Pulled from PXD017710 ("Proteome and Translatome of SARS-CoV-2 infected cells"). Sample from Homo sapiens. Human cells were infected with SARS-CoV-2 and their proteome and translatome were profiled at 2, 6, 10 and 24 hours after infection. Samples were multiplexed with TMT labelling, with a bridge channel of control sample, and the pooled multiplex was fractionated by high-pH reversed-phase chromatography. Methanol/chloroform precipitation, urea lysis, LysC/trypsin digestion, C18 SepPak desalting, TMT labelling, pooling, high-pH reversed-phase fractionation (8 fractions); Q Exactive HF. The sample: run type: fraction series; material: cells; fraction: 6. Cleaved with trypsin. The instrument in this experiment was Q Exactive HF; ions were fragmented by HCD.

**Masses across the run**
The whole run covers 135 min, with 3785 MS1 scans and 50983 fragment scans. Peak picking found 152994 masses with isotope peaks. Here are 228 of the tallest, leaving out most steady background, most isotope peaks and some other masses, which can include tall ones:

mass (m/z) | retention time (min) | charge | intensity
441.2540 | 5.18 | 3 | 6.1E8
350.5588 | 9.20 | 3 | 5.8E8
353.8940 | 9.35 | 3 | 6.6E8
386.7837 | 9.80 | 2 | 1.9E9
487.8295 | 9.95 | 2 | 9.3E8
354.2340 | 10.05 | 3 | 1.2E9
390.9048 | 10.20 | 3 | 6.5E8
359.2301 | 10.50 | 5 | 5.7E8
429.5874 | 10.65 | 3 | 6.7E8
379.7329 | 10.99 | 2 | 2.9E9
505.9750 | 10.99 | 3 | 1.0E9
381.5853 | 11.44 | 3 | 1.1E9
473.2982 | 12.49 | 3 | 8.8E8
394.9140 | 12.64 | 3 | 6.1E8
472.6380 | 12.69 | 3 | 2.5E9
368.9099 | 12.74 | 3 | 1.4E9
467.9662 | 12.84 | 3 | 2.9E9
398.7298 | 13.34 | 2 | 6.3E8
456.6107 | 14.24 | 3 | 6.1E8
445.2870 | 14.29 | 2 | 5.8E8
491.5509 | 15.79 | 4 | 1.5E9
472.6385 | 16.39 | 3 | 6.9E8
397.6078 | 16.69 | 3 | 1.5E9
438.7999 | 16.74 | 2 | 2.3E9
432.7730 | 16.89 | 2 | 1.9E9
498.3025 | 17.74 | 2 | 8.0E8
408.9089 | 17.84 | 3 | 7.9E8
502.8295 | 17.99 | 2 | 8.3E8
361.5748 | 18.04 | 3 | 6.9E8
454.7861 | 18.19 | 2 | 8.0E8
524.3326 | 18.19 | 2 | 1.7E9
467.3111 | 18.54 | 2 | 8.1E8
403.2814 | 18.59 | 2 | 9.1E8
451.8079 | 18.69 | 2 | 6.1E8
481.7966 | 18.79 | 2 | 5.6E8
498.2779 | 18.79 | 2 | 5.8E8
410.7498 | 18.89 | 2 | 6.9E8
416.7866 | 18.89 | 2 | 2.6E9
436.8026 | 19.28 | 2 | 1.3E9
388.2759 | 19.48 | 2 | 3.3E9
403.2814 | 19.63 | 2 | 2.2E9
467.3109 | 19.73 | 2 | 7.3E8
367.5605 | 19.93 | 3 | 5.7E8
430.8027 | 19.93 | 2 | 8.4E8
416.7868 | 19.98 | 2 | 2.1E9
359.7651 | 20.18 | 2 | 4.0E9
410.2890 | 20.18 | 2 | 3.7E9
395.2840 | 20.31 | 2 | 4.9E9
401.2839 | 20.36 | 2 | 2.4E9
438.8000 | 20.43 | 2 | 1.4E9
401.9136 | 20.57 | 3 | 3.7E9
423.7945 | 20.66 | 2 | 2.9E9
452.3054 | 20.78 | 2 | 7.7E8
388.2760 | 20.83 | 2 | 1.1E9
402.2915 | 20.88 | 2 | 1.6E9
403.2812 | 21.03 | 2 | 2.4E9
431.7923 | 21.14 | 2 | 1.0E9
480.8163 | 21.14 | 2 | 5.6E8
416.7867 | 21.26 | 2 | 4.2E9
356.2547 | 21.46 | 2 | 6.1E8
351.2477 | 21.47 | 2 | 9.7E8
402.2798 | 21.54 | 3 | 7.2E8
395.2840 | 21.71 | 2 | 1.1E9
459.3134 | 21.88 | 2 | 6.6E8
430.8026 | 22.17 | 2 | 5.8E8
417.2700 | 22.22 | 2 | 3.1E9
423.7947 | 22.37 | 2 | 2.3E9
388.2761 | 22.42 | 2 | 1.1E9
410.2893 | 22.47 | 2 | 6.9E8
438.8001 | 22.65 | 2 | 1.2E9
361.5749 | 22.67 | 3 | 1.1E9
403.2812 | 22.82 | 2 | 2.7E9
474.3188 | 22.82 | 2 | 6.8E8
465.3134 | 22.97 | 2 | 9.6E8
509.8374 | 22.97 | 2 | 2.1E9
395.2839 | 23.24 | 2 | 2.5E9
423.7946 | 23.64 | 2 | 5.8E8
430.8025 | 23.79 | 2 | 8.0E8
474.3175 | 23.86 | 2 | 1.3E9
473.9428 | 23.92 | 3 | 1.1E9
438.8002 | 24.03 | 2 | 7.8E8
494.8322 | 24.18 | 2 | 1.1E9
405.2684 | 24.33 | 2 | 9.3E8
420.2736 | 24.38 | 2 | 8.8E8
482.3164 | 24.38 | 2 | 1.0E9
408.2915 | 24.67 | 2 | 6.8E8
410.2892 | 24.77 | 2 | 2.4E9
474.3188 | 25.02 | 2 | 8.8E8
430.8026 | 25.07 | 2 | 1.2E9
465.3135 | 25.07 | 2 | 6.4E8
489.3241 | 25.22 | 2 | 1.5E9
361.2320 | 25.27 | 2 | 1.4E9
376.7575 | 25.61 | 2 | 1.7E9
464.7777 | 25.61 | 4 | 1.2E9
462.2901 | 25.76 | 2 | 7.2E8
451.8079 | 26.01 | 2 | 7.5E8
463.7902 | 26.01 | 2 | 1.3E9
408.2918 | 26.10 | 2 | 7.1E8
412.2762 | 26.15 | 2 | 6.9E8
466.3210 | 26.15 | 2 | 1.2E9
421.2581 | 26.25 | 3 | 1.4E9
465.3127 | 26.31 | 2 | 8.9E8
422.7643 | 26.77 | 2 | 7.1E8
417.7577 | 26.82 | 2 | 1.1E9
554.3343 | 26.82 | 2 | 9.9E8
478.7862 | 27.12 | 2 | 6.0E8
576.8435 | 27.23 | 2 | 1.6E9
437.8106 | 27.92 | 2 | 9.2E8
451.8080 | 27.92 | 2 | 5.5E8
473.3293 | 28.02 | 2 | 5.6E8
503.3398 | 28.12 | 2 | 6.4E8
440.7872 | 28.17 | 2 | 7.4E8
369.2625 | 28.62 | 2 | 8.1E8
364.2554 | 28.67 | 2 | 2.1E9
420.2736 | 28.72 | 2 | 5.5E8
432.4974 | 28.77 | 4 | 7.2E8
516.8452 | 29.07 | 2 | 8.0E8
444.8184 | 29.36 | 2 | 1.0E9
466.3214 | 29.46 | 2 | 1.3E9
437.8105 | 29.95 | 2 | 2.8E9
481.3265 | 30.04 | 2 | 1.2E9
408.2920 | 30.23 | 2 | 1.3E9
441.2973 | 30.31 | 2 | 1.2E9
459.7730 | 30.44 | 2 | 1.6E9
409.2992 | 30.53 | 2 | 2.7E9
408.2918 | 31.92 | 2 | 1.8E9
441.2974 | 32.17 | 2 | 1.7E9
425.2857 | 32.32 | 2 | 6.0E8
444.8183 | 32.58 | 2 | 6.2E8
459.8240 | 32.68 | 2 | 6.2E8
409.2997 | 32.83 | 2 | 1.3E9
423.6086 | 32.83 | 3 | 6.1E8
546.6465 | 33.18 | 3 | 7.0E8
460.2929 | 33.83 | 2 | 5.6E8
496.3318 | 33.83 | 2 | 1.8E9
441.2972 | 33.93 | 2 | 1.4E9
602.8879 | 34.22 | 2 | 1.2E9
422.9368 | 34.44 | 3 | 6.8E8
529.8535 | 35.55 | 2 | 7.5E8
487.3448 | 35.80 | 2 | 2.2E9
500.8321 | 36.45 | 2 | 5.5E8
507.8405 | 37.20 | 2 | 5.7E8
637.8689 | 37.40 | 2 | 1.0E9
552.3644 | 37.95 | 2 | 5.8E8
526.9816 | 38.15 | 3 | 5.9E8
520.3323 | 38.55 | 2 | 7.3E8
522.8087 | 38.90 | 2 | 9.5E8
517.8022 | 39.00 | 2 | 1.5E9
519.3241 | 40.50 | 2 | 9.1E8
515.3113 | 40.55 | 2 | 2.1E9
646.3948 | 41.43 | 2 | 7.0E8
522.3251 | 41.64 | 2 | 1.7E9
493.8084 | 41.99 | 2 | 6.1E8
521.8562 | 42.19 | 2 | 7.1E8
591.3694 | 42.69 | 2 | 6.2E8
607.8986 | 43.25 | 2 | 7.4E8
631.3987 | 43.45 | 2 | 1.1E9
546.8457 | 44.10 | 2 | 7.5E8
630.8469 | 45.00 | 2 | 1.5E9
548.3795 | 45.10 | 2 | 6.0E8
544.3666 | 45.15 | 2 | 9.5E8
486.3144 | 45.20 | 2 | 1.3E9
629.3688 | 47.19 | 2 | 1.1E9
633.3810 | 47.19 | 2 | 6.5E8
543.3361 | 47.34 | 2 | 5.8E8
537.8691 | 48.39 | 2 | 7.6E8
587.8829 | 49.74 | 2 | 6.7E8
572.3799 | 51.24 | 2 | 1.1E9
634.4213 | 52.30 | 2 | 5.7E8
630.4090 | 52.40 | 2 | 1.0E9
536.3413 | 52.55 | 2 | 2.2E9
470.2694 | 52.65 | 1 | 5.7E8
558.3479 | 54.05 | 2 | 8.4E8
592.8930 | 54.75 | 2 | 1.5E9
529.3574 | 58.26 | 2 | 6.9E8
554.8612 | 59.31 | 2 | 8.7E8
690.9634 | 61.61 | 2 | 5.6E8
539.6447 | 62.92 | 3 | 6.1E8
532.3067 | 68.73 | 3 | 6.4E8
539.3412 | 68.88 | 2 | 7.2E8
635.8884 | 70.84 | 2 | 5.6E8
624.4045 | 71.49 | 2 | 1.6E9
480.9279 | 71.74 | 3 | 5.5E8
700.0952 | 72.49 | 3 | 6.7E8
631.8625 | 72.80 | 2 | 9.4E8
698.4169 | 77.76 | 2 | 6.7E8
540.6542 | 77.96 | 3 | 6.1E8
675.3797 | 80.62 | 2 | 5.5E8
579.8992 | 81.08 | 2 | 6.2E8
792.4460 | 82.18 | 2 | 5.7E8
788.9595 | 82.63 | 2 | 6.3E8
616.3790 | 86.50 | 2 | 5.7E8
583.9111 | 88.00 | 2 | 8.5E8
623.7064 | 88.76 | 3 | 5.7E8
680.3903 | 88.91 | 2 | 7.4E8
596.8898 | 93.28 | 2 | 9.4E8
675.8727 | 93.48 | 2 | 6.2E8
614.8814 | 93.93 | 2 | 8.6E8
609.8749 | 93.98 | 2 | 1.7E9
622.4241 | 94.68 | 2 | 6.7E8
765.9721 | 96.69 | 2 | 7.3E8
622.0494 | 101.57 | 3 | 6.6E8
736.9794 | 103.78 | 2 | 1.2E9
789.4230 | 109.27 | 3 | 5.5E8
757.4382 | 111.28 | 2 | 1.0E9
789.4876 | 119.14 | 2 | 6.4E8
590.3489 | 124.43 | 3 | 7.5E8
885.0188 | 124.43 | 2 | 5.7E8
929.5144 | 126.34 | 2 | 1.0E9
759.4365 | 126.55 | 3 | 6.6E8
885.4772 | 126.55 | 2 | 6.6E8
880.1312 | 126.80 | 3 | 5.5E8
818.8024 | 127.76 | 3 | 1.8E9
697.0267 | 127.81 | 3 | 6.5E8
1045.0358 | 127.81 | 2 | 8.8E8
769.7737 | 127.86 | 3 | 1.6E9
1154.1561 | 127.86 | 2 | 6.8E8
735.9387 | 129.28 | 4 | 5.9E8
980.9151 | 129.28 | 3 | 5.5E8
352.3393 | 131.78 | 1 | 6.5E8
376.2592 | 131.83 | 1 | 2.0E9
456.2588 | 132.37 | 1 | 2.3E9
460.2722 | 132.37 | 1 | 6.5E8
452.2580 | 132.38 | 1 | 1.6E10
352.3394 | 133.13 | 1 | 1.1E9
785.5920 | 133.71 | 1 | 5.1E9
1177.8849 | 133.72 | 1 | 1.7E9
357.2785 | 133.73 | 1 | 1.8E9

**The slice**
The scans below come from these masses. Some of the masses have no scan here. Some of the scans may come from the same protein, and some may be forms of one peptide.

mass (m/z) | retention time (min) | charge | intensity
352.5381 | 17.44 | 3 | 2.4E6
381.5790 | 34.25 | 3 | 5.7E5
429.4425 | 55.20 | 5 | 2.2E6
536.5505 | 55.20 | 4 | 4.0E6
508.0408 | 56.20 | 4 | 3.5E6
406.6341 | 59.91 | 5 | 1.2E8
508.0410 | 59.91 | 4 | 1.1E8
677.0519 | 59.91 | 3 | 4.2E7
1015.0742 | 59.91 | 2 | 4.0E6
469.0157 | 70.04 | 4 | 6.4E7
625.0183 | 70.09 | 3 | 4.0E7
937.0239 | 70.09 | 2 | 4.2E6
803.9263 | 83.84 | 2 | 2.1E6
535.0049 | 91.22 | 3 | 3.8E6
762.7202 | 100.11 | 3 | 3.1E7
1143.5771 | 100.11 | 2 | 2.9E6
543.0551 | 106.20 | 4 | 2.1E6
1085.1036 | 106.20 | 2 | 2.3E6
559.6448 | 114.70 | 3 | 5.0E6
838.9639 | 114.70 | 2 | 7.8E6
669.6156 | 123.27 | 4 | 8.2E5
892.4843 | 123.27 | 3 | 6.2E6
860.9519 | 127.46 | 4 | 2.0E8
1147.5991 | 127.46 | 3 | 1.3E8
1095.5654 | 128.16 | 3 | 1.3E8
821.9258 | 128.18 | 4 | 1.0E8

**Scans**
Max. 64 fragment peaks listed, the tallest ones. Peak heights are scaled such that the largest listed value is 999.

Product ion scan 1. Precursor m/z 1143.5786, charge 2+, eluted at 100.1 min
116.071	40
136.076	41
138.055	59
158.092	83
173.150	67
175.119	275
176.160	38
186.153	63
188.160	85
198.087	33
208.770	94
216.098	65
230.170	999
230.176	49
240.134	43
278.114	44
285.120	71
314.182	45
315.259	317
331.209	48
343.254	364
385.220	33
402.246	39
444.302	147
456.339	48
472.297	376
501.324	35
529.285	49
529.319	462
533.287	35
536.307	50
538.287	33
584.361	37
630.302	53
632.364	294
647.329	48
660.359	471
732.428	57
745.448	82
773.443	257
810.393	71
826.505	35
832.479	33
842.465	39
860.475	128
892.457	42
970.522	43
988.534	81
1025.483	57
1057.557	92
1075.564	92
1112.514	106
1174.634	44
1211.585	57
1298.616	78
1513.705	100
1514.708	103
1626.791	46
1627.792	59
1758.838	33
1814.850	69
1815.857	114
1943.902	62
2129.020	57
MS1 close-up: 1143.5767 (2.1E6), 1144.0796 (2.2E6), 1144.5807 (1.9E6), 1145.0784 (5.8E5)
Best match: [TMT6plex]-LEGMLSQSVSSQYNMAGVR
Match confidence: 99%
Protein: Methylosome subunit pICln (CLNS1A, P54105)
Peak identities:
cleaved tag: 230.17
b4: 660.36
b3: 529.32
b2: 472.30
b1: 343.25
a1: 315.26
a4: 632.36
y1: 175.12
b5: 773.44
a2: 444.30
b6: 860.48
y17 isotope: 1815.86
y10: 1112.51
y14 isotope: 1514.71
y14: 1513.71
b8: 1075.56
b8-H2O: 1057.56
y1-NH3: 158.09
a5: 745.45
b7: 988.53
y12: 1298.62
y7: 810.39
y17: 1814.85
internal SQ: 216.10
y18: 1943.90
y15 isotope: 1627.79
y11: 1211.59
y9: 1025.48
y6-NH3: 630.30
y3: 331.21
y6: 647.33
y15: 1626.79
y3-NH3: 314.18
b9: 1174.63
internal YN: 278.11
b7-H2O: 970.52
immonium Y: 136.08
b6-H2O: 842.47
y4: 402.25
y5: 533.29
a3: 501.32
a6: 832.48
y4-NH3: 385.22
internal SQ-H2O: 198.09

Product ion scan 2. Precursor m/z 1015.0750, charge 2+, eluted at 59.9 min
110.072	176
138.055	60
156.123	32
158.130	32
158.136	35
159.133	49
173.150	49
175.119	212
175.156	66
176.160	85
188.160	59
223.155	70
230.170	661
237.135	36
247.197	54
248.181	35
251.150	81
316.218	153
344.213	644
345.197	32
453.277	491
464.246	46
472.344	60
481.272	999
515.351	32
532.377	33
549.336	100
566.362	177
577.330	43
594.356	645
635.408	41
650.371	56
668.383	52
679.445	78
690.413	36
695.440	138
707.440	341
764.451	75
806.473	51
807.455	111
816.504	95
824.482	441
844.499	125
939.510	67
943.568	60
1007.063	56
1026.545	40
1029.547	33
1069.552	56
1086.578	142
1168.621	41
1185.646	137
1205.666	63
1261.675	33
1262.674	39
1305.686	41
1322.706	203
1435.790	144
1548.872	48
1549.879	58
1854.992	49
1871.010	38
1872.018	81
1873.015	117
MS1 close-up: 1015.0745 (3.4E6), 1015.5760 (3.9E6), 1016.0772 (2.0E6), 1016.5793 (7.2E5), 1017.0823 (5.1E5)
Best match: [TMT6plex]-NHLLHVFDEYK[TMT6plex]R
Match confidence: 99%
Protein: Annexin A4 (ANXA4, P09525)
Peak identities:
b2: 481.27
cleaved tag: 230.17
b3: 594.36
b1: 344.21
a2: 453.28
y4: 824.48
b4: 707.44
y1: 175.12
y8: 1322.71
a3: 566.36
immonium H: 110.07
a1: 316.22
y9: 1435.79
y6: 1086.58
y3: 695.44
y7: 1185.65
b5: 844.50
y4-NH3: 807.46
a5: 816.50
internal HL: 251.15
a4: 679.45
internal HL-CO: 223.16
y5: 939.51
b8: 1205.67
b6: 943.57
y10 isotope: 1549.88
y6-NH3: 1069.55
internal EYK[TMT6plex]: 650.37
y4-H2O: 806.47
y10: 1548.87
b2-NH3: 464.25
b3-NH3: 577.33
y8-NH3: 1305.69
y7-NH3: 1168.62
internal HV: 237.14
b4-NH3: 690.41
y2: 532.38
y2-NH3: 515.35

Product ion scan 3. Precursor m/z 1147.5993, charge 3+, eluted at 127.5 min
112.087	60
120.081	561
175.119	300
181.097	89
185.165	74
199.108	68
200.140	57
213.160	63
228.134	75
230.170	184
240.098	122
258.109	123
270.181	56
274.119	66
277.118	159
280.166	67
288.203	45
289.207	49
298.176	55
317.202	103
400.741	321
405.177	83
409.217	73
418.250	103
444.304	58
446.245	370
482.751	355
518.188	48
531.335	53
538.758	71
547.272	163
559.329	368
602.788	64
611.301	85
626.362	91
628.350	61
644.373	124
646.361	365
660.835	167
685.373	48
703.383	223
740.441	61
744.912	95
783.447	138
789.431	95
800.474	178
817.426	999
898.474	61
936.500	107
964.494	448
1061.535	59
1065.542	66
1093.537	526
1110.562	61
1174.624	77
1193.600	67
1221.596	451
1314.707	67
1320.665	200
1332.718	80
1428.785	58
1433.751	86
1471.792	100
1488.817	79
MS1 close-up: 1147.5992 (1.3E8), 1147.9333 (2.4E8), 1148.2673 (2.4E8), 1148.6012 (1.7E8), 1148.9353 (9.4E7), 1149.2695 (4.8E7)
Best match: [TMT6plex]-SELSGNFEQVIVGMMTPTVLYDVQELRR
Match confidence: 99%
Protein: Annexin A4 (ANXA4, P09525)
Peak identities:
b6: 817.43
immonium F: 120.08
b8: 1093.54
b9: 1221.60
b7: 964.49
b2: 446.25
b3: 559.33
b4: 646.36
y6++: 400.74
y1: 175.12
b5: 703.38
b10: 1320.67
cleaved tag: 230.17
y6: 800.47
internal FE: 277.12
y6-NH3: 783.45
internal EQ: 258.11
internal EQ-H2O: 240.10
a7: 936.50
a2: 418.25
b1: 317.20
y12-NH3: 1471.79
y12++: 744.91
a6: 789.43
internal TP-H2O: 181.10
b11: 1433.75
internal FEQ: 405.18
y12: 1488.82
y20++: 1174.62
internal QV: 228.13
internal VI-CO: 185.17
internal TP: 199.11
internal PTV-H2O: 280.17
a9: 1193.60
a8: 1065.54
internal VI: 213.16
b4-H2O: 628.35
y7-NH3: 898.47
immonium R-NH3: 112.09
y8-NH3: 1061.54
y3: 444.30
internal QV-CO: 200.14
internal IVG: 270.18
internal PTV: 298.18
a3: 531.34
a1: 289.21
b5-H2O: 685.37

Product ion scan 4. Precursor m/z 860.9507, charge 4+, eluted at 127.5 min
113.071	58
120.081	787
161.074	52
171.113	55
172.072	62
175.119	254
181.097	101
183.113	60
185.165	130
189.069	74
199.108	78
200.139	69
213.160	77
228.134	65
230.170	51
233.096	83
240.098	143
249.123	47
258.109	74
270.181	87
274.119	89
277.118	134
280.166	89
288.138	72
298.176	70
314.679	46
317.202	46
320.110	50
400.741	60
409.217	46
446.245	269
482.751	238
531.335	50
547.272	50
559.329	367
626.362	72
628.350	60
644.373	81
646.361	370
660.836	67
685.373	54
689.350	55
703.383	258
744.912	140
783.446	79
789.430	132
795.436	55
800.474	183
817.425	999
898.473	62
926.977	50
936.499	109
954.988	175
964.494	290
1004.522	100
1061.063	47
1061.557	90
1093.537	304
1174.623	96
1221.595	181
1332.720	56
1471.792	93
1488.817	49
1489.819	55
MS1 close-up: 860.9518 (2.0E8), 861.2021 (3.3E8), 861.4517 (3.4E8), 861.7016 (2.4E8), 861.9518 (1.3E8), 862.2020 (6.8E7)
Same neutral mass as scan 3, at another charge and at about the same time. The peaks in common include that scan's b8, b9, y1, y6, y6++, y12, y12++ and y20++.
Best match: [TMT6plex]-SELSGNFEQVIVGMMTPTVLYDVQELRR
Match confidence: 99%
Protein: Annexin A4 (ANXA4, P09525)
Peak identities:
b6: 817.43
immonium F: 120.08
b4: 646.36
b3: 559.33
b8: 1093.54
b7: 964.49
b2: 446.25
b5: 703.38
y1: 175.12
y6: 800.47
b9: 1221.60
y16++: 954.99
internal EQ-H2O: 240.10
y12++: 744.91
internal FE: 277.12
a6: 789.43
internal VI-CO: 185.17
a7: 936.50
internal TP-H2O: 181.10
y17++: 1004.52
y20++: 1174.62
y12-NH3: 1471.79
y18++ isotope: 1061.56
internal PTV-H2O: 280.17
internal IVG: 270.18
internal MT: 233.10
y6-NH3: 783.45
internal TP: 199.11
internal VI: 213.16
internal EQ: 258.11
internal GM: 189.07
internal VGM: 288.14
internal PTV: 298.18
internal QV-CO: 200.14
internal QV: 228.13
internal GN: 172.07
y7-NH3: 898.47
b4-H2O: 628.35
y6++: 400.74
internal TP-CO: 171.11
internal PTVLYD: 689.35
y13++: 795.44
y12 isotope: 1489.82
b5-H2O: 685.37
internal GM-CO: 161.07
cleaved tag: 230.17
a3: 531.34
internal GMM: 320.11
y12: 1488.82
y18++: 1061.06
internal FE-CO: 249.12
b1: 317.20

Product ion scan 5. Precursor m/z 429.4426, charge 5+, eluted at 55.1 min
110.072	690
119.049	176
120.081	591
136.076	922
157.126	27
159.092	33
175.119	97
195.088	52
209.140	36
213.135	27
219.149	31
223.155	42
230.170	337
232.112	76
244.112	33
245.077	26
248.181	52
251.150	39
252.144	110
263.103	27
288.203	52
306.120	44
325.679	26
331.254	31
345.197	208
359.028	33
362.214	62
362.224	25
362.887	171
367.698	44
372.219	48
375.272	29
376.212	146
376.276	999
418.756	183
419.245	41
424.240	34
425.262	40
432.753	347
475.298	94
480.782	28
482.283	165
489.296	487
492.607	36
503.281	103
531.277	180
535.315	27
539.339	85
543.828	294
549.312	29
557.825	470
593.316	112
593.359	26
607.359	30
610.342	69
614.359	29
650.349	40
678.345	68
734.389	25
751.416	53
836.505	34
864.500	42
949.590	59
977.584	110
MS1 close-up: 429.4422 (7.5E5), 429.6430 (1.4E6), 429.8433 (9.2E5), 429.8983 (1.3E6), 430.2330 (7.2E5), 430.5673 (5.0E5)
Best match: [TMT6plex]-NRNHLLHVFDEYK[TMT6plex]
Match confidence: 99%
Protein: Annexin A4 (ANXA4, P09525)
Peak identities:
y1: 376.28
immonium Y: 136.08
immonium H: 110.07
immonium F: 120.08
b6++: 489.30
b7++: 557.83
b5++: 432.75
cleaved tag: 230.17
b4++: 376.21
b6: 977.58
y2: 539.34
a6: 949.59
b4: 751.42
b7+++: 372.22
b4-NH3++: 367.70
internal HL-CO: 223.16
b5: 864.50
internal HL: 251.15
b10+++: 492.61
b5-NH3++: 424.24
a5: 836.51
b8++: 607.36
b7-NH3++: 549.31
b3: 614.36
b6-NH3++: 480.78
internal FD: 263.10
internal DE: 245.08
b4-NH3: 734.39

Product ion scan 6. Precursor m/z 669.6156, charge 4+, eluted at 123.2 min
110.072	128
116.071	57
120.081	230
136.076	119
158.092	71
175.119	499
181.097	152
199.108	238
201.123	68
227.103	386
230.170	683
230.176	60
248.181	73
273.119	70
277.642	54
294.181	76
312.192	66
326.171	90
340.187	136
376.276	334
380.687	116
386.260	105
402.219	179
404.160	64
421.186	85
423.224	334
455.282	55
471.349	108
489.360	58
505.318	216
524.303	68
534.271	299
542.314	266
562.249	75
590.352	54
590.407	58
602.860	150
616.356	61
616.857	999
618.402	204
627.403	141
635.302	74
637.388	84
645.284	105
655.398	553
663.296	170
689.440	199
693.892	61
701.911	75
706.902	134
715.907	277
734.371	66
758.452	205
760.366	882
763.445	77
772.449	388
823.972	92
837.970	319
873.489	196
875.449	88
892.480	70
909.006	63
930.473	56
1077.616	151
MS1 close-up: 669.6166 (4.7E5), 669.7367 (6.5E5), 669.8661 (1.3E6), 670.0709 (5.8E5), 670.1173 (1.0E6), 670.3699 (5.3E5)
Best match: [TMT6plex]-GDC[Carbamidomethyl]TVLK[TMT6plex]PTLMAAVPEIMDR
Match confidence: 99%
Protein: Long-chain-fatty-acid--CoA ligase 4 (ACSL4, O60488)
Peak identities:
b7++: 616.86
y6: 760.37
cleaved tag: 230.17
y1: 175.12
b10++: 772.45
internal PE: 227.10
b11++: 837.97
y4: 534.27
b9++: 715.91
internal PT: 199.11
b12++: 873.49
b2: 402.22
b4: 663.30
internal PT-H2O: 181.10
internal PEI: 340.19
b9-H2O++: 706.90
y6++: 380.69
internal LK[TMT6plex]: 471.35
b4-H2O: 645.28
internal VPE: 326.17
b6: 875.45
y3: 421.19
b10-H2O++: 763.45
internal PTL-H2O: 294.18
b3: 562.25
a4: 635.30
y1-NH3: 158.09
y2-NH3: 273.12
y14-NH3++: 892.48
internal TV: 201.12
internal PTL: 312.19
y3-NH3: 404.16
b13++: 909.01
y8: 930.47

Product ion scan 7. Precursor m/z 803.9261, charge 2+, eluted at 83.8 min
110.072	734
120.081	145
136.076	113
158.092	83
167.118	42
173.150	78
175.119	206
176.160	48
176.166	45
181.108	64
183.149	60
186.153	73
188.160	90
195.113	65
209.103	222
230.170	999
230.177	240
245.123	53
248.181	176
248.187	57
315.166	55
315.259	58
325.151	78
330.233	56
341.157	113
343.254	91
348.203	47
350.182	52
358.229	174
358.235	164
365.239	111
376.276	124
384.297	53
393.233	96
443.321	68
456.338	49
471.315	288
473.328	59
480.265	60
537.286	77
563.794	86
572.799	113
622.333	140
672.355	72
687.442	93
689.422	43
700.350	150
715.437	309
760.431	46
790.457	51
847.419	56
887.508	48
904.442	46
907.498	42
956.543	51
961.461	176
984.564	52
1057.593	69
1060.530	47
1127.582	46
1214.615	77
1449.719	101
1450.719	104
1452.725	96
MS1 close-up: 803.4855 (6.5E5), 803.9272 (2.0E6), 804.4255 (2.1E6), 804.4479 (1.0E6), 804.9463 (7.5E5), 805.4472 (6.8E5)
Best match: [TMT6plex]-YSGYFGGVTALSR
Match confidence: 99%
Protein: Beta-1,4-galactosyltransferase 4 (B4GALT4, O60513)
Peak identities:
cleaved tag: 230.17
y1: 175.12
b7: 961.46
b4: 700.35
immonium F: 120.08
immonium Y: 136.08
a1: 365.24
b1: 393.23
y1-NH3: 158.09
b3: 537.29
y12: 1214.62
a4: 672.36
b2: 480.27
b5: 847.42
internal GGVT: 315.17
y2-NH3: 245.12
b8: 1060.53
y8: 760.43
b6: 904.44
y11: 1127.58
y9: 907.50

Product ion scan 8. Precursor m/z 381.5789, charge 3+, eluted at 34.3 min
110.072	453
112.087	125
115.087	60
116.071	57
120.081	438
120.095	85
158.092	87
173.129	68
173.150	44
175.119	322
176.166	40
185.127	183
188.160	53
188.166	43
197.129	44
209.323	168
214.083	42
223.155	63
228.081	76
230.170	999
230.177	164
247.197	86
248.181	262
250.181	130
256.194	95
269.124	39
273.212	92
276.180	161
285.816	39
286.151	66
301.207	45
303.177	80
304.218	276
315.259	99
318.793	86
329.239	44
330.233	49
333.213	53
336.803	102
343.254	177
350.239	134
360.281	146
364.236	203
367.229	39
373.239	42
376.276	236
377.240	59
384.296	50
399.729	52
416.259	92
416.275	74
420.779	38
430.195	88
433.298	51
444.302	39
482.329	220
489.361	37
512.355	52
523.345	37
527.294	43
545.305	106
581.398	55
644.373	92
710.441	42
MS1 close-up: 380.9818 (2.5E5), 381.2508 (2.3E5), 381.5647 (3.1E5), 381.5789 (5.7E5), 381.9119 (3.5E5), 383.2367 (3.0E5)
Best match: [TMT6plex]-LRVELQR
Match confidence: 99%
Protein: Beta-1,4-galactosyltransferase 4 (B4GALT4, O60513) (or a close relative)
Peak identities:
cleaved tag: 230.17
y1: 175.12
b2-NH3: 482.33
b4++: 364.24
b1: 343.25
b2++: 250.18
immonium R-NH3: 112.09
y4: 545.31
a1: 315.26
y5: 644.37
y3: 416.26
y1-NH3: 158.09
y2: 303.18
y2-NH3: 286.15
b3-NH3: 581.40
y4-H2O: 527.29
b4-NH3: 710.44
b5++: 420.78

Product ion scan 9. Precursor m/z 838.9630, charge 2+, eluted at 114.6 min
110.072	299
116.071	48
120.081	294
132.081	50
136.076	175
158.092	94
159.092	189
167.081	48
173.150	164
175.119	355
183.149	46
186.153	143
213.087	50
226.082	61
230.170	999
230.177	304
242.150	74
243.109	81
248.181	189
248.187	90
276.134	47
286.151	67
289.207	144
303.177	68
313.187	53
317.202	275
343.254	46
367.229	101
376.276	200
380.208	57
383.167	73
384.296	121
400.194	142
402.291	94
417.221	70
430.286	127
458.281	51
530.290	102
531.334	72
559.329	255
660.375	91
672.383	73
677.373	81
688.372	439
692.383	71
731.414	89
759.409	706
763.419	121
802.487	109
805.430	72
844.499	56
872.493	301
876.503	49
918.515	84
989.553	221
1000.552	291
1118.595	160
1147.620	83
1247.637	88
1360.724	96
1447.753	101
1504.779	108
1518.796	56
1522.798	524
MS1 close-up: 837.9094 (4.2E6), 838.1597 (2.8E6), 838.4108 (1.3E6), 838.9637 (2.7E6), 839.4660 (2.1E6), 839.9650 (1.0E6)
Best match: [TMT6plex]-SLEEAIQFINQR
Match confidence: 99%
Protein: Aldehyde dehydrogenase, dimeric NADP-preferring (ALDH3A1, P30838)
Peak identities:
cleaved tag: 230.17
b5: 759.41
b4: 688.37
y1: 175.12
b6: 872.49
immonium F: 120.08
b7: 1000.55
b1: 317.20
b3: 559.33
y8: 989.55
y9: 1118.60
a1: 289.21
y3-NH3: 400.19
b2: 430.29
y11: 1360.72
y1-NH3: 158.09
a2: 402.29
a4: 660.38
a5: 731.41
y10: 1247.64
y7: 918.52
b8: 1147.62
y5: 677.37
internal NQ: 243.11
internal IQ: 242.15
a3: 531.33
y6: 805.43
y3: 417.22
y2: 303.18
y2-NH3: 286.15
a6: 844.50
internal AIQ: 313.19
internal QF: 276.13

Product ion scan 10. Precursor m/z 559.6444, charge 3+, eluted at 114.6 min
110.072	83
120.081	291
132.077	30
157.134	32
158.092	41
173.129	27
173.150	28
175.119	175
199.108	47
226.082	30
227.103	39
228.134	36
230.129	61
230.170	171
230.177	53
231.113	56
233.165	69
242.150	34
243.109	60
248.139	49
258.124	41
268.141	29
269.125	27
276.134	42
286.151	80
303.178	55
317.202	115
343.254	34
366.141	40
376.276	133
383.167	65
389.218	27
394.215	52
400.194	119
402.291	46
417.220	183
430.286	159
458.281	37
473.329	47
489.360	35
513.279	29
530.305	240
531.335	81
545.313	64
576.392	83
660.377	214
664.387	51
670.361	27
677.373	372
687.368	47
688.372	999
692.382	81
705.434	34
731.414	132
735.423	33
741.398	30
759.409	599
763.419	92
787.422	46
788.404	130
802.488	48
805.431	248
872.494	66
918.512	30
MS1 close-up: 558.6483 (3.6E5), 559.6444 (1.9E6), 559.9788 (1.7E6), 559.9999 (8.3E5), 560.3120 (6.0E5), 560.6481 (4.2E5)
The same neutral mass as scan 9, at another charge and at about the same time. Recurring here: that scan's b5, b6, y1, y2, y3, y5, y6 and y7.
Best match: [TMT6plex]-SLEEAIQFINQR
Match confidence: 99%
Protein: Aldehyde dehydrogenase, dimeric NADP-preferring (ALDH3A1, P30838)
Peak identities:
b4: 688.37
b5: 759.41
y5: 677.37
immonium F: 120.08
y6: 805.43
y4: 530.31
a4: 660.38
y3: 417.22
y1: 175.12
cleaved tag: 230.17
b2: 430.29
a5: 731.41
y6-NH3: 788.40
y3-NH3: 400.19
b1: 317.20
a3: 531.34
y2-NH3: 286.15
b6: 872.49
internal NQ: 243.11
y2: 303.18
internal QF-CO: 248.14
a2: 402.29
internal QF: 276.13
y1-NH3: 158.09
internal IN: 228.13
internal IQ: 242.15
y7: 918.51
b5-H2O: 741.40
y4-NH3: 513.28
b4-H2O: 670.36
internal IQF: 389.22

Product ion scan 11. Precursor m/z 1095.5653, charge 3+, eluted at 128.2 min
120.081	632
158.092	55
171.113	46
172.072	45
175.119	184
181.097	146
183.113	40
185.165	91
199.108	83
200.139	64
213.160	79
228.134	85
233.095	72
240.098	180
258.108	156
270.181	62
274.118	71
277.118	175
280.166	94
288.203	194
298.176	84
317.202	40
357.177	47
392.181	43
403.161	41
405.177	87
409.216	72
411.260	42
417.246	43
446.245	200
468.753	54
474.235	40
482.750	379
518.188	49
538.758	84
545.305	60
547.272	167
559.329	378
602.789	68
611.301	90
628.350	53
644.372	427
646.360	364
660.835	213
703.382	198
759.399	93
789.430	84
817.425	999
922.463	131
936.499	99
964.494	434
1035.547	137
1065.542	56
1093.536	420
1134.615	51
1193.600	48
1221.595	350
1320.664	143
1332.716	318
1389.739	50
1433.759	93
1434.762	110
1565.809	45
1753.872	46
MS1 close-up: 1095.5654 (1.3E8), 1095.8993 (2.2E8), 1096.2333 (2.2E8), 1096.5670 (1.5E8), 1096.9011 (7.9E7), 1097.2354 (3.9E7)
Compared with scan 4, the neutral mass is about 156.10 Da lighter. The peaks in common include that scan's b3, b4, b5, b6, b7, b8, b9 and y1. Shifted by that mass: that scan's y6 to 644.37 (y5 here), y12 to 1332.72 (y11 here).
Best match: [TMT6plex]-SELSGNFEQVIVGMMTPTVLYDVQELR
Match confidence: 99%
Protein: Annexin A4 (ANXA4, P09525)
Peak identities:
b6: 817.43
immonium F: 120.08
b7: 964.49
y5: 644.37
b8: 1093.54
b3: 559.33
b4: 646.36
b9: 1221.60
y11: 1332.72
b2: 446.25
b5: 703.38
y2: 288.20
y1: 175.12
internal EQ-H2O: 240.10
internal FE: 277.12
internal EQ: 258.11
internal TP-H2O: 181.10
b10: 1320.66
y8: 1035.55
y7: 922.46
b11 isotope: 1434.76
a7: 936.50
internal PTV-H2O: 280.17
b11: 1433.76
y6: 759.40
internal VI-CO: 185.17
internal FEQ: 405.18
internal QV: 228.13
internal PTV: 298.18
a6: 789.43
internal TP: 199.11
internal VI: 213.16
internal MT: 233.10
internal QV-CO: 200.14
internal IVG: 270.18
y4: 545.31
a8: 1065.54
y1-NH3: 158.09
b4-H2O: 628.35
y9: 1134.62
a9: 1193.60
internal EQV: 357.18
internal TP-CO: 171.11
internal GN: 172.07
y3: 417.25
internal LYD: 392.18
internal PTVL: 411.26
b1: 317.20

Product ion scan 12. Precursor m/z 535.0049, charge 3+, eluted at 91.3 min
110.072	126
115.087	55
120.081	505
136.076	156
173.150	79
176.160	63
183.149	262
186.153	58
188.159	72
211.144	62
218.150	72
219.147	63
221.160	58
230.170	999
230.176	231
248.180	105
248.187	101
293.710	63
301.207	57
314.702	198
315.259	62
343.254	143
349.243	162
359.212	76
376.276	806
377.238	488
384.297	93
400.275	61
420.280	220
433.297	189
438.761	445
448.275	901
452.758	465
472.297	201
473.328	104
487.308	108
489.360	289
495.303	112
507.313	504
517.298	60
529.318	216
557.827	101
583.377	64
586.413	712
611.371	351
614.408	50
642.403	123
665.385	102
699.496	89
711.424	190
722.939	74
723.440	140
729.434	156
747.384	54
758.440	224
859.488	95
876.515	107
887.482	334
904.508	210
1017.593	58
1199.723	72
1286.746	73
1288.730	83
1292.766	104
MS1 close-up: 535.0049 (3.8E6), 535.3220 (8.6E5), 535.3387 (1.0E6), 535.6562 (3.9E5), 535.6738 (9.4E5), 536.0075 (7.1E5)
Best match: [TMT6plex]-LERFEIPIK[TMT6plex]
Match confidence: 99%
Protein: Long-chain-fatty-acid--CoA ligase 4 (ACSL4, O60488)
Peak identities:
cleaved tag: 230.17
y1: 376.28
y3: 586.41
immonium F: 120.08
b5++: 452.76
b3-NH3: 611.37
b5-NH3: 887.48
y2: 489.36
b4-NH3: 758.44
b5: 904.51
b2: 472.30
b3++: 314.70
b1: 343.25
a5: 876.52
b7++: 557.83
y4: 699.50
y3++: 293.71
a1: 315.26
b6: 1017.59

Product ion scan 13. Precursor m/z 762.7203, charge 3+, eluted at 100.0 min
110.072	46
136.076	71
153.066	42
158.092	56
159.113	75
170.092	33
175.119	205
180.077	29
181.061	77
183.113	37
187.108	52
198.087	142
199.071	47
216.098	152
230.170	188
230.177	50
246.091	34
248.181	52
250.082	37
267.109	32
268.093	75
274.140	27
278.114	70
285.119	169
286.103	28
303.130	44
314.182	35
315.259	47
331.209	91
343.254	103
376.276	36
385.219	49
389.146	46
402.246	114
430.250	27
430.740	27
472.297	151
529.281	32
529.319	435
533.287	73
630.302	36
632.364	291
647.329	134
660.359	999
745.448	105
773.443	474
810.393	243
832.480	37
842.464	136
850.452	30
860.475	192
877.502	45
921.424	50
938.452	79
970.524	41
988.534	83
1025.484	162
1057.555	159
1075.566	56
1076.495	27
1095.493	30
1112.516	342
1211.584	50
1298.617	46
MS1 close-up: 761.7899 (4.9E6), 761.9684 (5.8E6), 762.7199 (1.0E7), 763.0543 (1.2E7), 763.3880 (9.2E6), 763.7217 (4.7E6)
Same neutral mass as scan 1, at another charge and at about the same time. The peaks in common include that scan's y4, y5, y6, y7, y9, y10, y11 and y12.
Best match: [TMT6plex]-LEGMLSQSVSSQYNMAGVR
Match confidence: 99%
Protein: Methylosome subunit pICln (CLNS1A, P54105)
Peak identities:
b4: 660.36
b5: 773.44
b3: 529.32
y10: 1112.52
a4: 632.36
y7: 810.39
y1: 175.12
b6: 860.48
cleaved tag: 230.17
internal SQS-H2O: 285.12
y9: 1025.48
b8-H2O: 1057.56
internal SQ: 216.10
b2: 472.30
internal SQ-H2O: 198.09
b6-H2O: 842.46
y6: 647.33
y4: 402.25
a5: 745.45
b1: 343.25
y3: 331.21
b7: 988.53
y8: 938.45
internal SV-CO: 159.11
y5: 533.29
immonium Y: 136.08
internal YN: 278.11
y1-NH3: 158.09
b8: 1075.57
internal SV: 187.11
y11: 1211.58
y8-NH3: 921.42
y4-NH3: 385.22
a1: 315.26
y12: 1298.62
internal SQS: 303.13
b7-H2O: 970.52
a6: 832.48
y6-NH3: 630.30
y3-NH3: 314.18
internal NM: 246.09
y10-NH3: 1095.49
internal SVS: 274.14

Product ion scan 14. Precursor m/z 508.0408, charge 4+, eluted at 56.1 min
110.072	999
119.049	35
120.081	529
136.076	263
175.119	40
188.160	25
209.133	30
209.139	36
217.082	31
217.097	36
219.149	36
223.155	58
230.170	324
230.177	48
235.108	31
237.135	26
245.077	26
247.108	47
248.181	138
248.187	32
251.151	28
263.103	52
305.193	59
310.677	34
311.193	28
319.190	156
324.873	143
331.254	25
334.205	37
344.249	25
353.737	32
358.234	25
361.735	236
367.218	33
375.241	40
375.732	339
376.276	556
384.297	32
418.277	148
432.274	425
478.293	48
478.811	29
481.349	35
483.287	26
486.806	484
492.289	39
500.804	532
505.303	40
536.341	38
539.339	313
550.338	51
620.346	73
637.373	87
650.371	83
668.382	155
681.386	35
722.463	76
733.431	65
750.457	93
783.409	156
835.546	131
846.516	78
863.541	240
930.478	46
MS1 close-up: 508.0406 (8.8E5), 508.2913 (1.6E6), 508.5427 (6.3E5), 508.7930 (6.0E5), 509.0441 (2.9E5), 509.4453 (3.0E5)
Against scan 5, the neutral mass is about 114.04 Da lighter. The peaks in common include that scan's y1 and y2. Shifted by that mass, divided by the ion's charge: scan 5's b4 to 637.37 (b3 here), b4++ to 319.19 (b3++ here), b5 to 750.46 (b4 here), b5++ to 375.73 (b4++ here), b6 to 863.54 (b5 here).
Best match: [TMT6plex]-RNHLLHVFDEYK[TMT6plex]
Match confidence: 99%
Protein: Annexin A4 (ANXA4, P09525)
Peak identities:
immonium H: 110.07
y1: 376.28
b6++: 500.80
immonium F: 120.08
b5++: 432.27
b4++: 375.73
cleaved tag: 230.17
y2: 539.34
immonium Y: 136.08
b5: 863.54
b3++: 319.19
y4: 783.41
y3: 668.38
a5: 835.55
b4: 750.46
b3: 637.37
y3-H2O: 650.37
b5-NH3: 846.52
a4: 722.46
b3-NH3: 620.35
b4-NH3: 733.43
internal HL-CO: 223.16
internal FD: 263.10
b7++: 550.34
y5: 930.48
b6-NH3++: 492.29
b6+++: 334.21
internal HV-CO: 209.14
b9++: 681.39
b3-NH3++: 310.68
b4-NH3++: 367.22
internal FD-CO: 235.11
internal DE-CO: 217.08
internal HL: 251.15
internal DE: 245.08
internal HV: 237.14
b2-NH3: 483.29

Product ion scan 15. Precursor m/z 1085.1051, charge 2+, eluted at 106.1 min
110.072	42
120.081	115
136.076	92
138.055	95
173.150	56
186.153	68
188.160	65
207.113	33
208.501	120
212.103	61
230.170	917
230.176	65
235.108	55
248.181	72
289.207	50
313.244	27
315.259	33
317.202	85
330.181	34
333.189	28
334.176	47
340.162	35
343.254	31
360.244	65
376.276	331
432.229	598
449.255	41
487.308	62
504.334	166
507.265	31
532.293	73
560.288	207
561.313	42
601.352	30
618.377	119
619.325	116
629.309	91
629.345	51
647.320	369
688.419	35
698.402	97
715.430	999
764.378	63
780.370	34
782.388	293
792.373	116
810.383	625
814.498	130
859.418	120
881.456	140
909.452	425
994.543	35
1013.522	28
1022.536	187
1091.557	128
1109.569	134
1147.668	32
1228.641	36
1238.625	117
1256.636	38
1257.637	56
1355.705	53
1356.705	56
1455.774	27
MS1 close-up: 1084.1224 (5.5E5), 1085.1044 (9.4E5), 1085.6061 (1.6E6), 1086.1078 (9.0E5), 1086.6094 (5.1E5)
Best match: [TMT6plex]-SDQSYVISFVVPNQK[TMT6plex]
Match confidence: 99%
Protein: Long-chain-fatty-acid--CoA ligase 4 (ACSL4, O60488)
Peak identities:
y4: 715.43
cleaved tag: 230.17
b5: 810.38
b2: 432.23
b6: 909.45
b4: 647.32
y1: 376.28
a5: 782.39
b3: 560.29
b7: 1022.54
y2: 504.33
a6: 881.46
b8: 1109.57
y5: 814.50
b8-H2O: 1091.56
y3: 618.38
b9-H2O: 1238.63
b5-H2O: 792.37
a4: 619.33
immonium F: 120.08
y4-NH3: 698.40
immonium Y: 136.08
b4-H2O: 629.31
b1: 317.20
a3: 532.29
y2-NH3: 487.31
internal PN: 212.10
b10 isotope: 1356.71
b9 isotope: 1257.64
internal SF: 235.11
b10: 1355.71
a1: 289.21
internal SFV: 334.18
b9: 1256.64
a9: 1228.64
internal PNQ: 340.16
a7: 994.54
internal SF-CO: 207.11
y8: 1147.67
y3-NH3: 601.35

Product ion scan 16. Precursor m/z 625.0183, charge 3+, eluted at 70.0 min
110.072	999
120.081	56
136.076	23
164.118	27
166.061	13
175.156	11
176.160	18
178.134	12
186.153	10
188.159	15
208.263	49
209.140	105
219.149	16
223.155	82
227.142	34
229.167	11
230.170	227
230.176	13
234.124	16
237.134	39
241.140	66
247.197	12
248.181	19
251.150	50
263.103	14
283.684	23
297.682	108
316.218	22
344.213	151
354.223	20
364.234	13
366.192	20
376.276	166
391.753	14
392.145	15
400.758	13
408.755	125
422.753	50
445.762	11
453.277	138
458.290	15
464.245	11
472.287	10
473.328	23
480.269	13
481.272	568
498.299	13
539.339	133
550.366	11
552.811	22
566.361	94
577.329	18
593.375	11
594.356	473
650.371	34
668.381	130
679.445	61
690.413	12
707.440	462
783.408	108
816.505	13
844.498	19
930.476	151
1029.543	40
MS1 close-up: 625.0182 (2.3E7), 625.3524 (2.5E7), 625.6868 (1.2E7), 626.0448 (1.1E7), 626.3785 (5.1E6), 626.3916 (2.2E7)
Compared with scan 14, this peptide measures about 156.10 Da lighter. Shared peaks include that scan's y1, y2, y3, y4 and y5. Shifted by that mass, divided by the ion's charge: scan 14's b3 to 481.27 (b2 here), b3++ to 241.14 (b2++ here), b4 to 594.36 (b3 here), b4++ to 297.68 (b3++ here), b5 to 707.44 (b4 here).
Best match: [TMT6plex]-NHLLHVFDEYK[TMT6plex]
Match confidence: 99%
Protein: Annexin A4 (ANXA4, P09525)
Peak identities:
immonium H: 110.07
b2: 481.27
b3: 594.36
b4: 707.44
cleaved tag: 230.17
y1: 376.28
b1: 344.21
y5: 930.48
a2: 453.28
y2: 539.34
y3: 668.38
b3++: 297.68
y4: 783.41
internal HV-CO: 209.14
a3: 566.36
internal HL-CO: 223.16
b2++: 241.14
a4: 679.45
immonium F: 120.08
b5++: 422.75
internal HL: 251.15
y6: 1029.54
internal HV: 237.13
y3-H2O: 650.37
immonium Y: 136.08
a1: 316.22
b4++: 354.22
b5: 844.50
b3-NH3: 577.33
internal FDE: 392.15
internal FD: 263.10
a5: 816.51
internal HLL: 364.23
b4-NH3: 690.41
b2-NH3: 464.25
b6++: 472.29

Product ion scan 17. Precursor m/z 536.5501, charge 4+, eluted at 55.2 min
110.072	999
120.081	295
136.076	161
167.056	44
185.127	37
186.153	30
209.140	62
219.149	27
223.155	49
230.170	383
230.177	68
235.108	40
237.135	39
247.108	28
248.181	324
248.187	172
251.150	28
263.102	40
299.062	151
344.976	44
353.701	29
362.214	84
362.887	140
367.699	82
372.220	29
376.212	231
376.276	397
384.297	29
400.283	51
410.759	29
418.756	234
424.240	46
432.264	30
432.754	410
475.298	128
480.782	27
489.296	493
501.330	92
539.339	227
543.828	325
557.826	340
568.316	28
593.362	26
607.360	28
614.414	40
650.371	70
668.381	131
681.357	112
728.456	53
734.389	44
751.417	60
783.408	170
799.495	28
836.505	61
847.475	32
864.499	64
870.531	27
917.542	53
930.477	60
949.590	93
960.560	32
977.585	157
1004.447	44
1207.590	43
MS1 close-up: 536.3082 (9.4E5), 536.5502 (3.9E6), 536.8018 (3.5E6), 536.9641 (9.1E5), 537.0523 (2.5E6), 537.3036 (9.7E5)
Same neutral mass as scan 5, at another charge and at about the same time. Recurring here: that scan's b5++, b6, b6++, b7++, b7+++, b8++, y1 and y2.
Best match: [TMT6plex]-NRNHLLHVFDEYK[TMT6plex]
Match confidence: 99%
Protein: Annexin A4 (ANXA4, P09525)
Peak identities:
immonium H: 110.07
b6++: 489.30
b5++: 432.75
y1: 376.28
cleaved tag: 230.17
b7++: 557.83
immonium F: 120.08
b4++: 376.21
y2: 539.34
y4: 783.41
immonium Y: 136.08
b6: 977.59
y3: 668.38
a6: 949.59
b4-NH3++: 367.70
y3-H2O: 650.37
b5: 864.50
internal HV-CO: 209.14
a5: 836.51
b4: 751.42
y5: 930.48
internal HL-CO: 223.16
b5-NH3++: 424.24
b4-NH3: 734.39
internal FD: 263.10
internal FD-CO: 235.11
internal HV: 237.14
b6-NH3: 960.56
b5-NH3: 847.48
b7+++: 372.22
b8++: 607.36
internal HL: 251.15
b6-NH3++: 480.78

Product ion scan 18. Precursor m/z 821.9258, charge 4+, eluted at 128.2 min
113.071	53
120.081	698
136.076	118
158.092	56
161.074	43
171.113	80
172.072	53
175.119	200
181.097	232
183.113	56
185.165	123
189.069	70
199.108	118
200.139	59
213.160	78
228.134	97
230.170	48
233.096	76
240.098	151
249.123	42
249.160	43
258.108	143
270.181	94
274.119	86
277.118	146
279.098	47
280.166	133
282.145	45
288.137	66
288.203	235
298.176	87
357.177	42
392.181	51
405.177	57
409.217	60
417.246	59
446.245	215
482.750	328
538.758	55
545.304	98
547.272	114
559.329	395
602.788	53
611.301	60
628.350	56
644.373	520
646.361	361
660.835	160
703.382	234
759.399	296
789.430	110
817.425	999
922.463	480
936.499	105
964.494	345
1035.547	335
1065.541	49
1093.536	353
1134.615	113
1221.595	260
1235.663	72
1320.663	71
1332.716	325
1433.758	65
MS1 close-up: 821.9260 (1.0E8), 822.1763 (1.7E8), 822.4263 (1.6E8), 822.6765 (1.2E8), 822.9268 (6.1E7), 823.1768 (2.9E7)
The same neutral mass as scan 11, in a different charge state and at about the same time. Recurring here: scan 11's y3, y4, y5, y6, y7, y8, y9 and y11.
Best match: [TMT6plex]-SELSGNFEQVIVGMMTPTVLYDVQELR
Match confidence: 99%
Protein: Annexin A4 (ANXA4, P09525)
Peak identities:
b6: 817.43
immonium F: 120.08
y5: 644.37
y7: 922.46
b3: 559.33
b4: 646.36
b8: 1093.54
b7: 964.49
y8: 1035.55
y11: 1332.72
y6: 759.40
b9: 1221.60
y2: 288.20
b5: 703.38
internal TP-H2O: 181.10
b2: 446.25
y1: 175.12
internal EQ-H2O: 240.10
internal FE: 277.12
internal EQ: 258.11
internal PTV-H2O: 280.17
internal VI-CO: 185.17
internal TP: 199.11
immonium Y: 136.08
y9: 1134.62
a6: 789.43
a7: 936.50
y4: 545.30
internal QV: 228.13
internal IVG: 270.18
internal PTV: 298.18
internal TP-CO: 171.11
internal VI: 213.16
internal MT: 233.10
y10: 1235.66
b10: 1320.66
internal GM: 189.07
internal VGM: 288.14
b11: 1433.76
y3: 417.25
internal QV-CO: 200.14
internal FEQ: 405.18
b4-H2O: 628.35
y1-NH3: 158.09
internal GN: 172.07
internal LYD: 392.18
a8: 1065.54
cleaved tag: 230.17
internal YD: 279.10
internal GM-CO: 161.07
internal FE-CO: 249.12
internal EQV: 357.18

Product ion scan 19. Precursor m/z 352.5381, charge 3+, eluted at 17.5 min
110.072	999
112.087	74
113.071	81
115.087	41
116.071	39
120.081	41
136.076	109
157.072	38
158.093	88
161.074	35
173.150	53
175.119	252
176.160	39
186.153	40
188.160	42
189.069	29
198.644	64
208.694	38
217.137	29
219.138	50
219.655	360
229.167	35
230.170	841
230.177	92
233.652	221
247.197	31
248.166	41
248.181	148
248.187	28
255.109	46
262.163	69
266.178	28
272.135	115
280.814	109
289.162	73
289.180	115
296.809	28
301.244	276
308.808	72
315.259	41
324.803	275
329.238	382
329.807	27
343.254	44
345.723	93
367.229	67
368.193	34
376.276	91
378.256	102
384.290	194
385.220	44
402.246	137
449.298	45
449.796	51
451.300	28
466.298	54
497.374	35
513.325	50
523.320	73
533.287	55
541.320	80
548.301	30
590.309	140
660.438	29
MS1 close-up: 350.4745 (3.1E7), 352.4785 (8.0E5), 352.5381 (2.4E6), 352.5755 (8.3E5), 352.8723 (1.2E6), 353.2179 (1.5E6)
Best match: [TMT6plex]-VHGMLNR
Match confidence: 99%
Protein: Nesprin-2 (SYNE2, Q8WXH0)
Peak identities:
immonium H: 110.07
cleaved tag: 230.17
b1: 329.24
a1: 301.24
y1: 175.12
b2++: 233.65
y5: 590.31
y3: 402.25
y2-NH3: 272.14
y1-NH3: 158.09
immonium R-NH3: 112.09
b3: 523.32
y2: 289.16
b3++: 262.16
y4: 533.29
b2: 466.30
y3-NH3: 385.22
internal GM-CO: 161.07
internal GM: 189.07

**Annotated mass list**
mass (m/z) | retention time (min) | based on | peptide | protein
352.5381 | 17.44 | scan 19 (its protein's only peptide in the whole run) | [TMT6plex]-VHGMLNR | SYNE2 (rests on one peptide)
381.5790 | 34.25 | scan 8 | [TMT6plex]-LRVELQR | B4GALT4 (or a close relative)
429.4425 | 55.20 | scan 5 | [TMT6plex]-NRNHLLHVFDEYK[TMT6plex] | ANXA4
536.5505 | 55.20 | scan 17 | [TMT6plex]-NRNHLLHVFDEYK[TMT6plex] | ANXA4
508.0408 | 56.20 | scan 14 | [TMT6plex]-RNHLLHVFDEYK[TMT6plex] | ANXA4
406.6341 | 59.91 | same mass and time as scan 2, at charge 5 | [TMT6plex]-NHLLHVFDEYK[TMT6plex]R | ANXA4
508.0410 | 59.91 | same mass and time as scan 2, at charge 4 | [TMT6plex]-NHLLHVFDEYK[TMT6plex]R | ANXA4
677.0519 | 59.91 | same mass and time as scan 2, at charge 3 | [TMT6plex]-NHLLHVFDEYK[TMT6plex]R | ANXA4
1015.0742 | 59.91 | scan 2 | [TMT6plex]-NHLLHVFDEYK[TMT6plex]R | ANXA4
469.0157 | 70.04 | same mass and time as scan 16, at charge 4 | [TMT6plex]-NHLLHVFDEYK[TMT6plex] | ANXA4
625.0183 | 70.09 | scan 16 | [TMT6plex]-NHLLHVFDEYK[TMT6plex] | ANXA4
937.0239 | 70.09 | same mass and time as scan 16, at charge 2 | [TMT6plex]-NHLLHVFDEYK[TMT6plex] | ANXA4
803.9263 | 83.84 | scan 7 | [TMT6plex]-YSGYFGGVTALSR | B4GALT4
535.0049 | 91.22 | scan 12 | [TMT6plex]-LERFEIPIK[TMT6plex] | ACSL4
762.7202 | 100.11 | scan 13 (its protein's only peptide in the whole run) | [TMT6plex]-LEGMLSQSVSSQYNMAGVR | CLNS1A (rests on one peptide)
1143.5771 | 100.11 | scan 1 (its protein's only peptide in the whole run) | [TMT6plex]-LEGMLSQSVSSQYNMAGVR | CLNS1A (rests on one peptide)
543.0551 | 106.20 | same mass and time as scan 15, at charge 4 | [TMT6plex]-SDQSYVISFVVPNQK[TMT6plex] | ACSL4
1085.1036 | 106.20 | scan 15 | [TMT6plex]-SDQSYVISFVVPNQK[TMT6plex] | ACSL4
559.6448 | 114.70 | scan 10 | [TMT6plex]-SLEEAIQFINQR | ALDH3A1
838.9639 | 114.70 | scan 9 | [TMT6plex]-SLEEAIQFINQR | ALDH3A1
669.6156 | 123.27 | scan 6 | [TMT6plex]-GDC[Carbamidomethyl]TVLK[TMT6plex]PTLMAAVPEIMDR | ACSL4
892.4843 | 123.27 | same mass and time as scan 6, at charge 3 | [TMT6plex]-GDC[Carbamidomethyl]TVLK[TMT6plex]PTLMAAVPEIMDR | ACSL4
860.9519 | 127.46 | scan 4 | [TMT6plex]-SELSGNFEQVIVGMMTPTVLYDVQELRR | ANXA4
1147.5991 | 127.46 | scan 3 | [TMT6plex]-SELSGNFEQVIVGMMTPTVLYDVQELRR | ANXA4
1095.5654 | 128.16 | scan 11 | [TMT6plex]-SELSGNFEQVIVGMMTPTVLYDVQELR | ANXA4
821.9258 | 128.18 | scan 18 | [TMT6plex]-SELSGNFEQVIVGMMTPTVLYDVQELR | ANXA4

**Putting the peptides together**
- Scans 2, 3, 4, 5, 11, 14, 16, 17 and 18: 6 peptides of Annexin A4 (ANXA4, P09525). These scans cover residues 70-97 and 201-214 of its 319 residues.
- Scans 6, 12 and 15: 3 peptides of Long-chain-fatty-acid--CoA ligase 4 (ACSL4, O60488). These scans cover residues 361-380, 607-621 and 662-670 of its 711 residues.
- Scans 7 and 8: 2 peptides of Beta-1,4-galactosyltransferase 4 (B4GALT4, O60513). These scans cover residues 228-240 and 265-271 of its 344 residues. 1 of the peptides could also come from a close relative.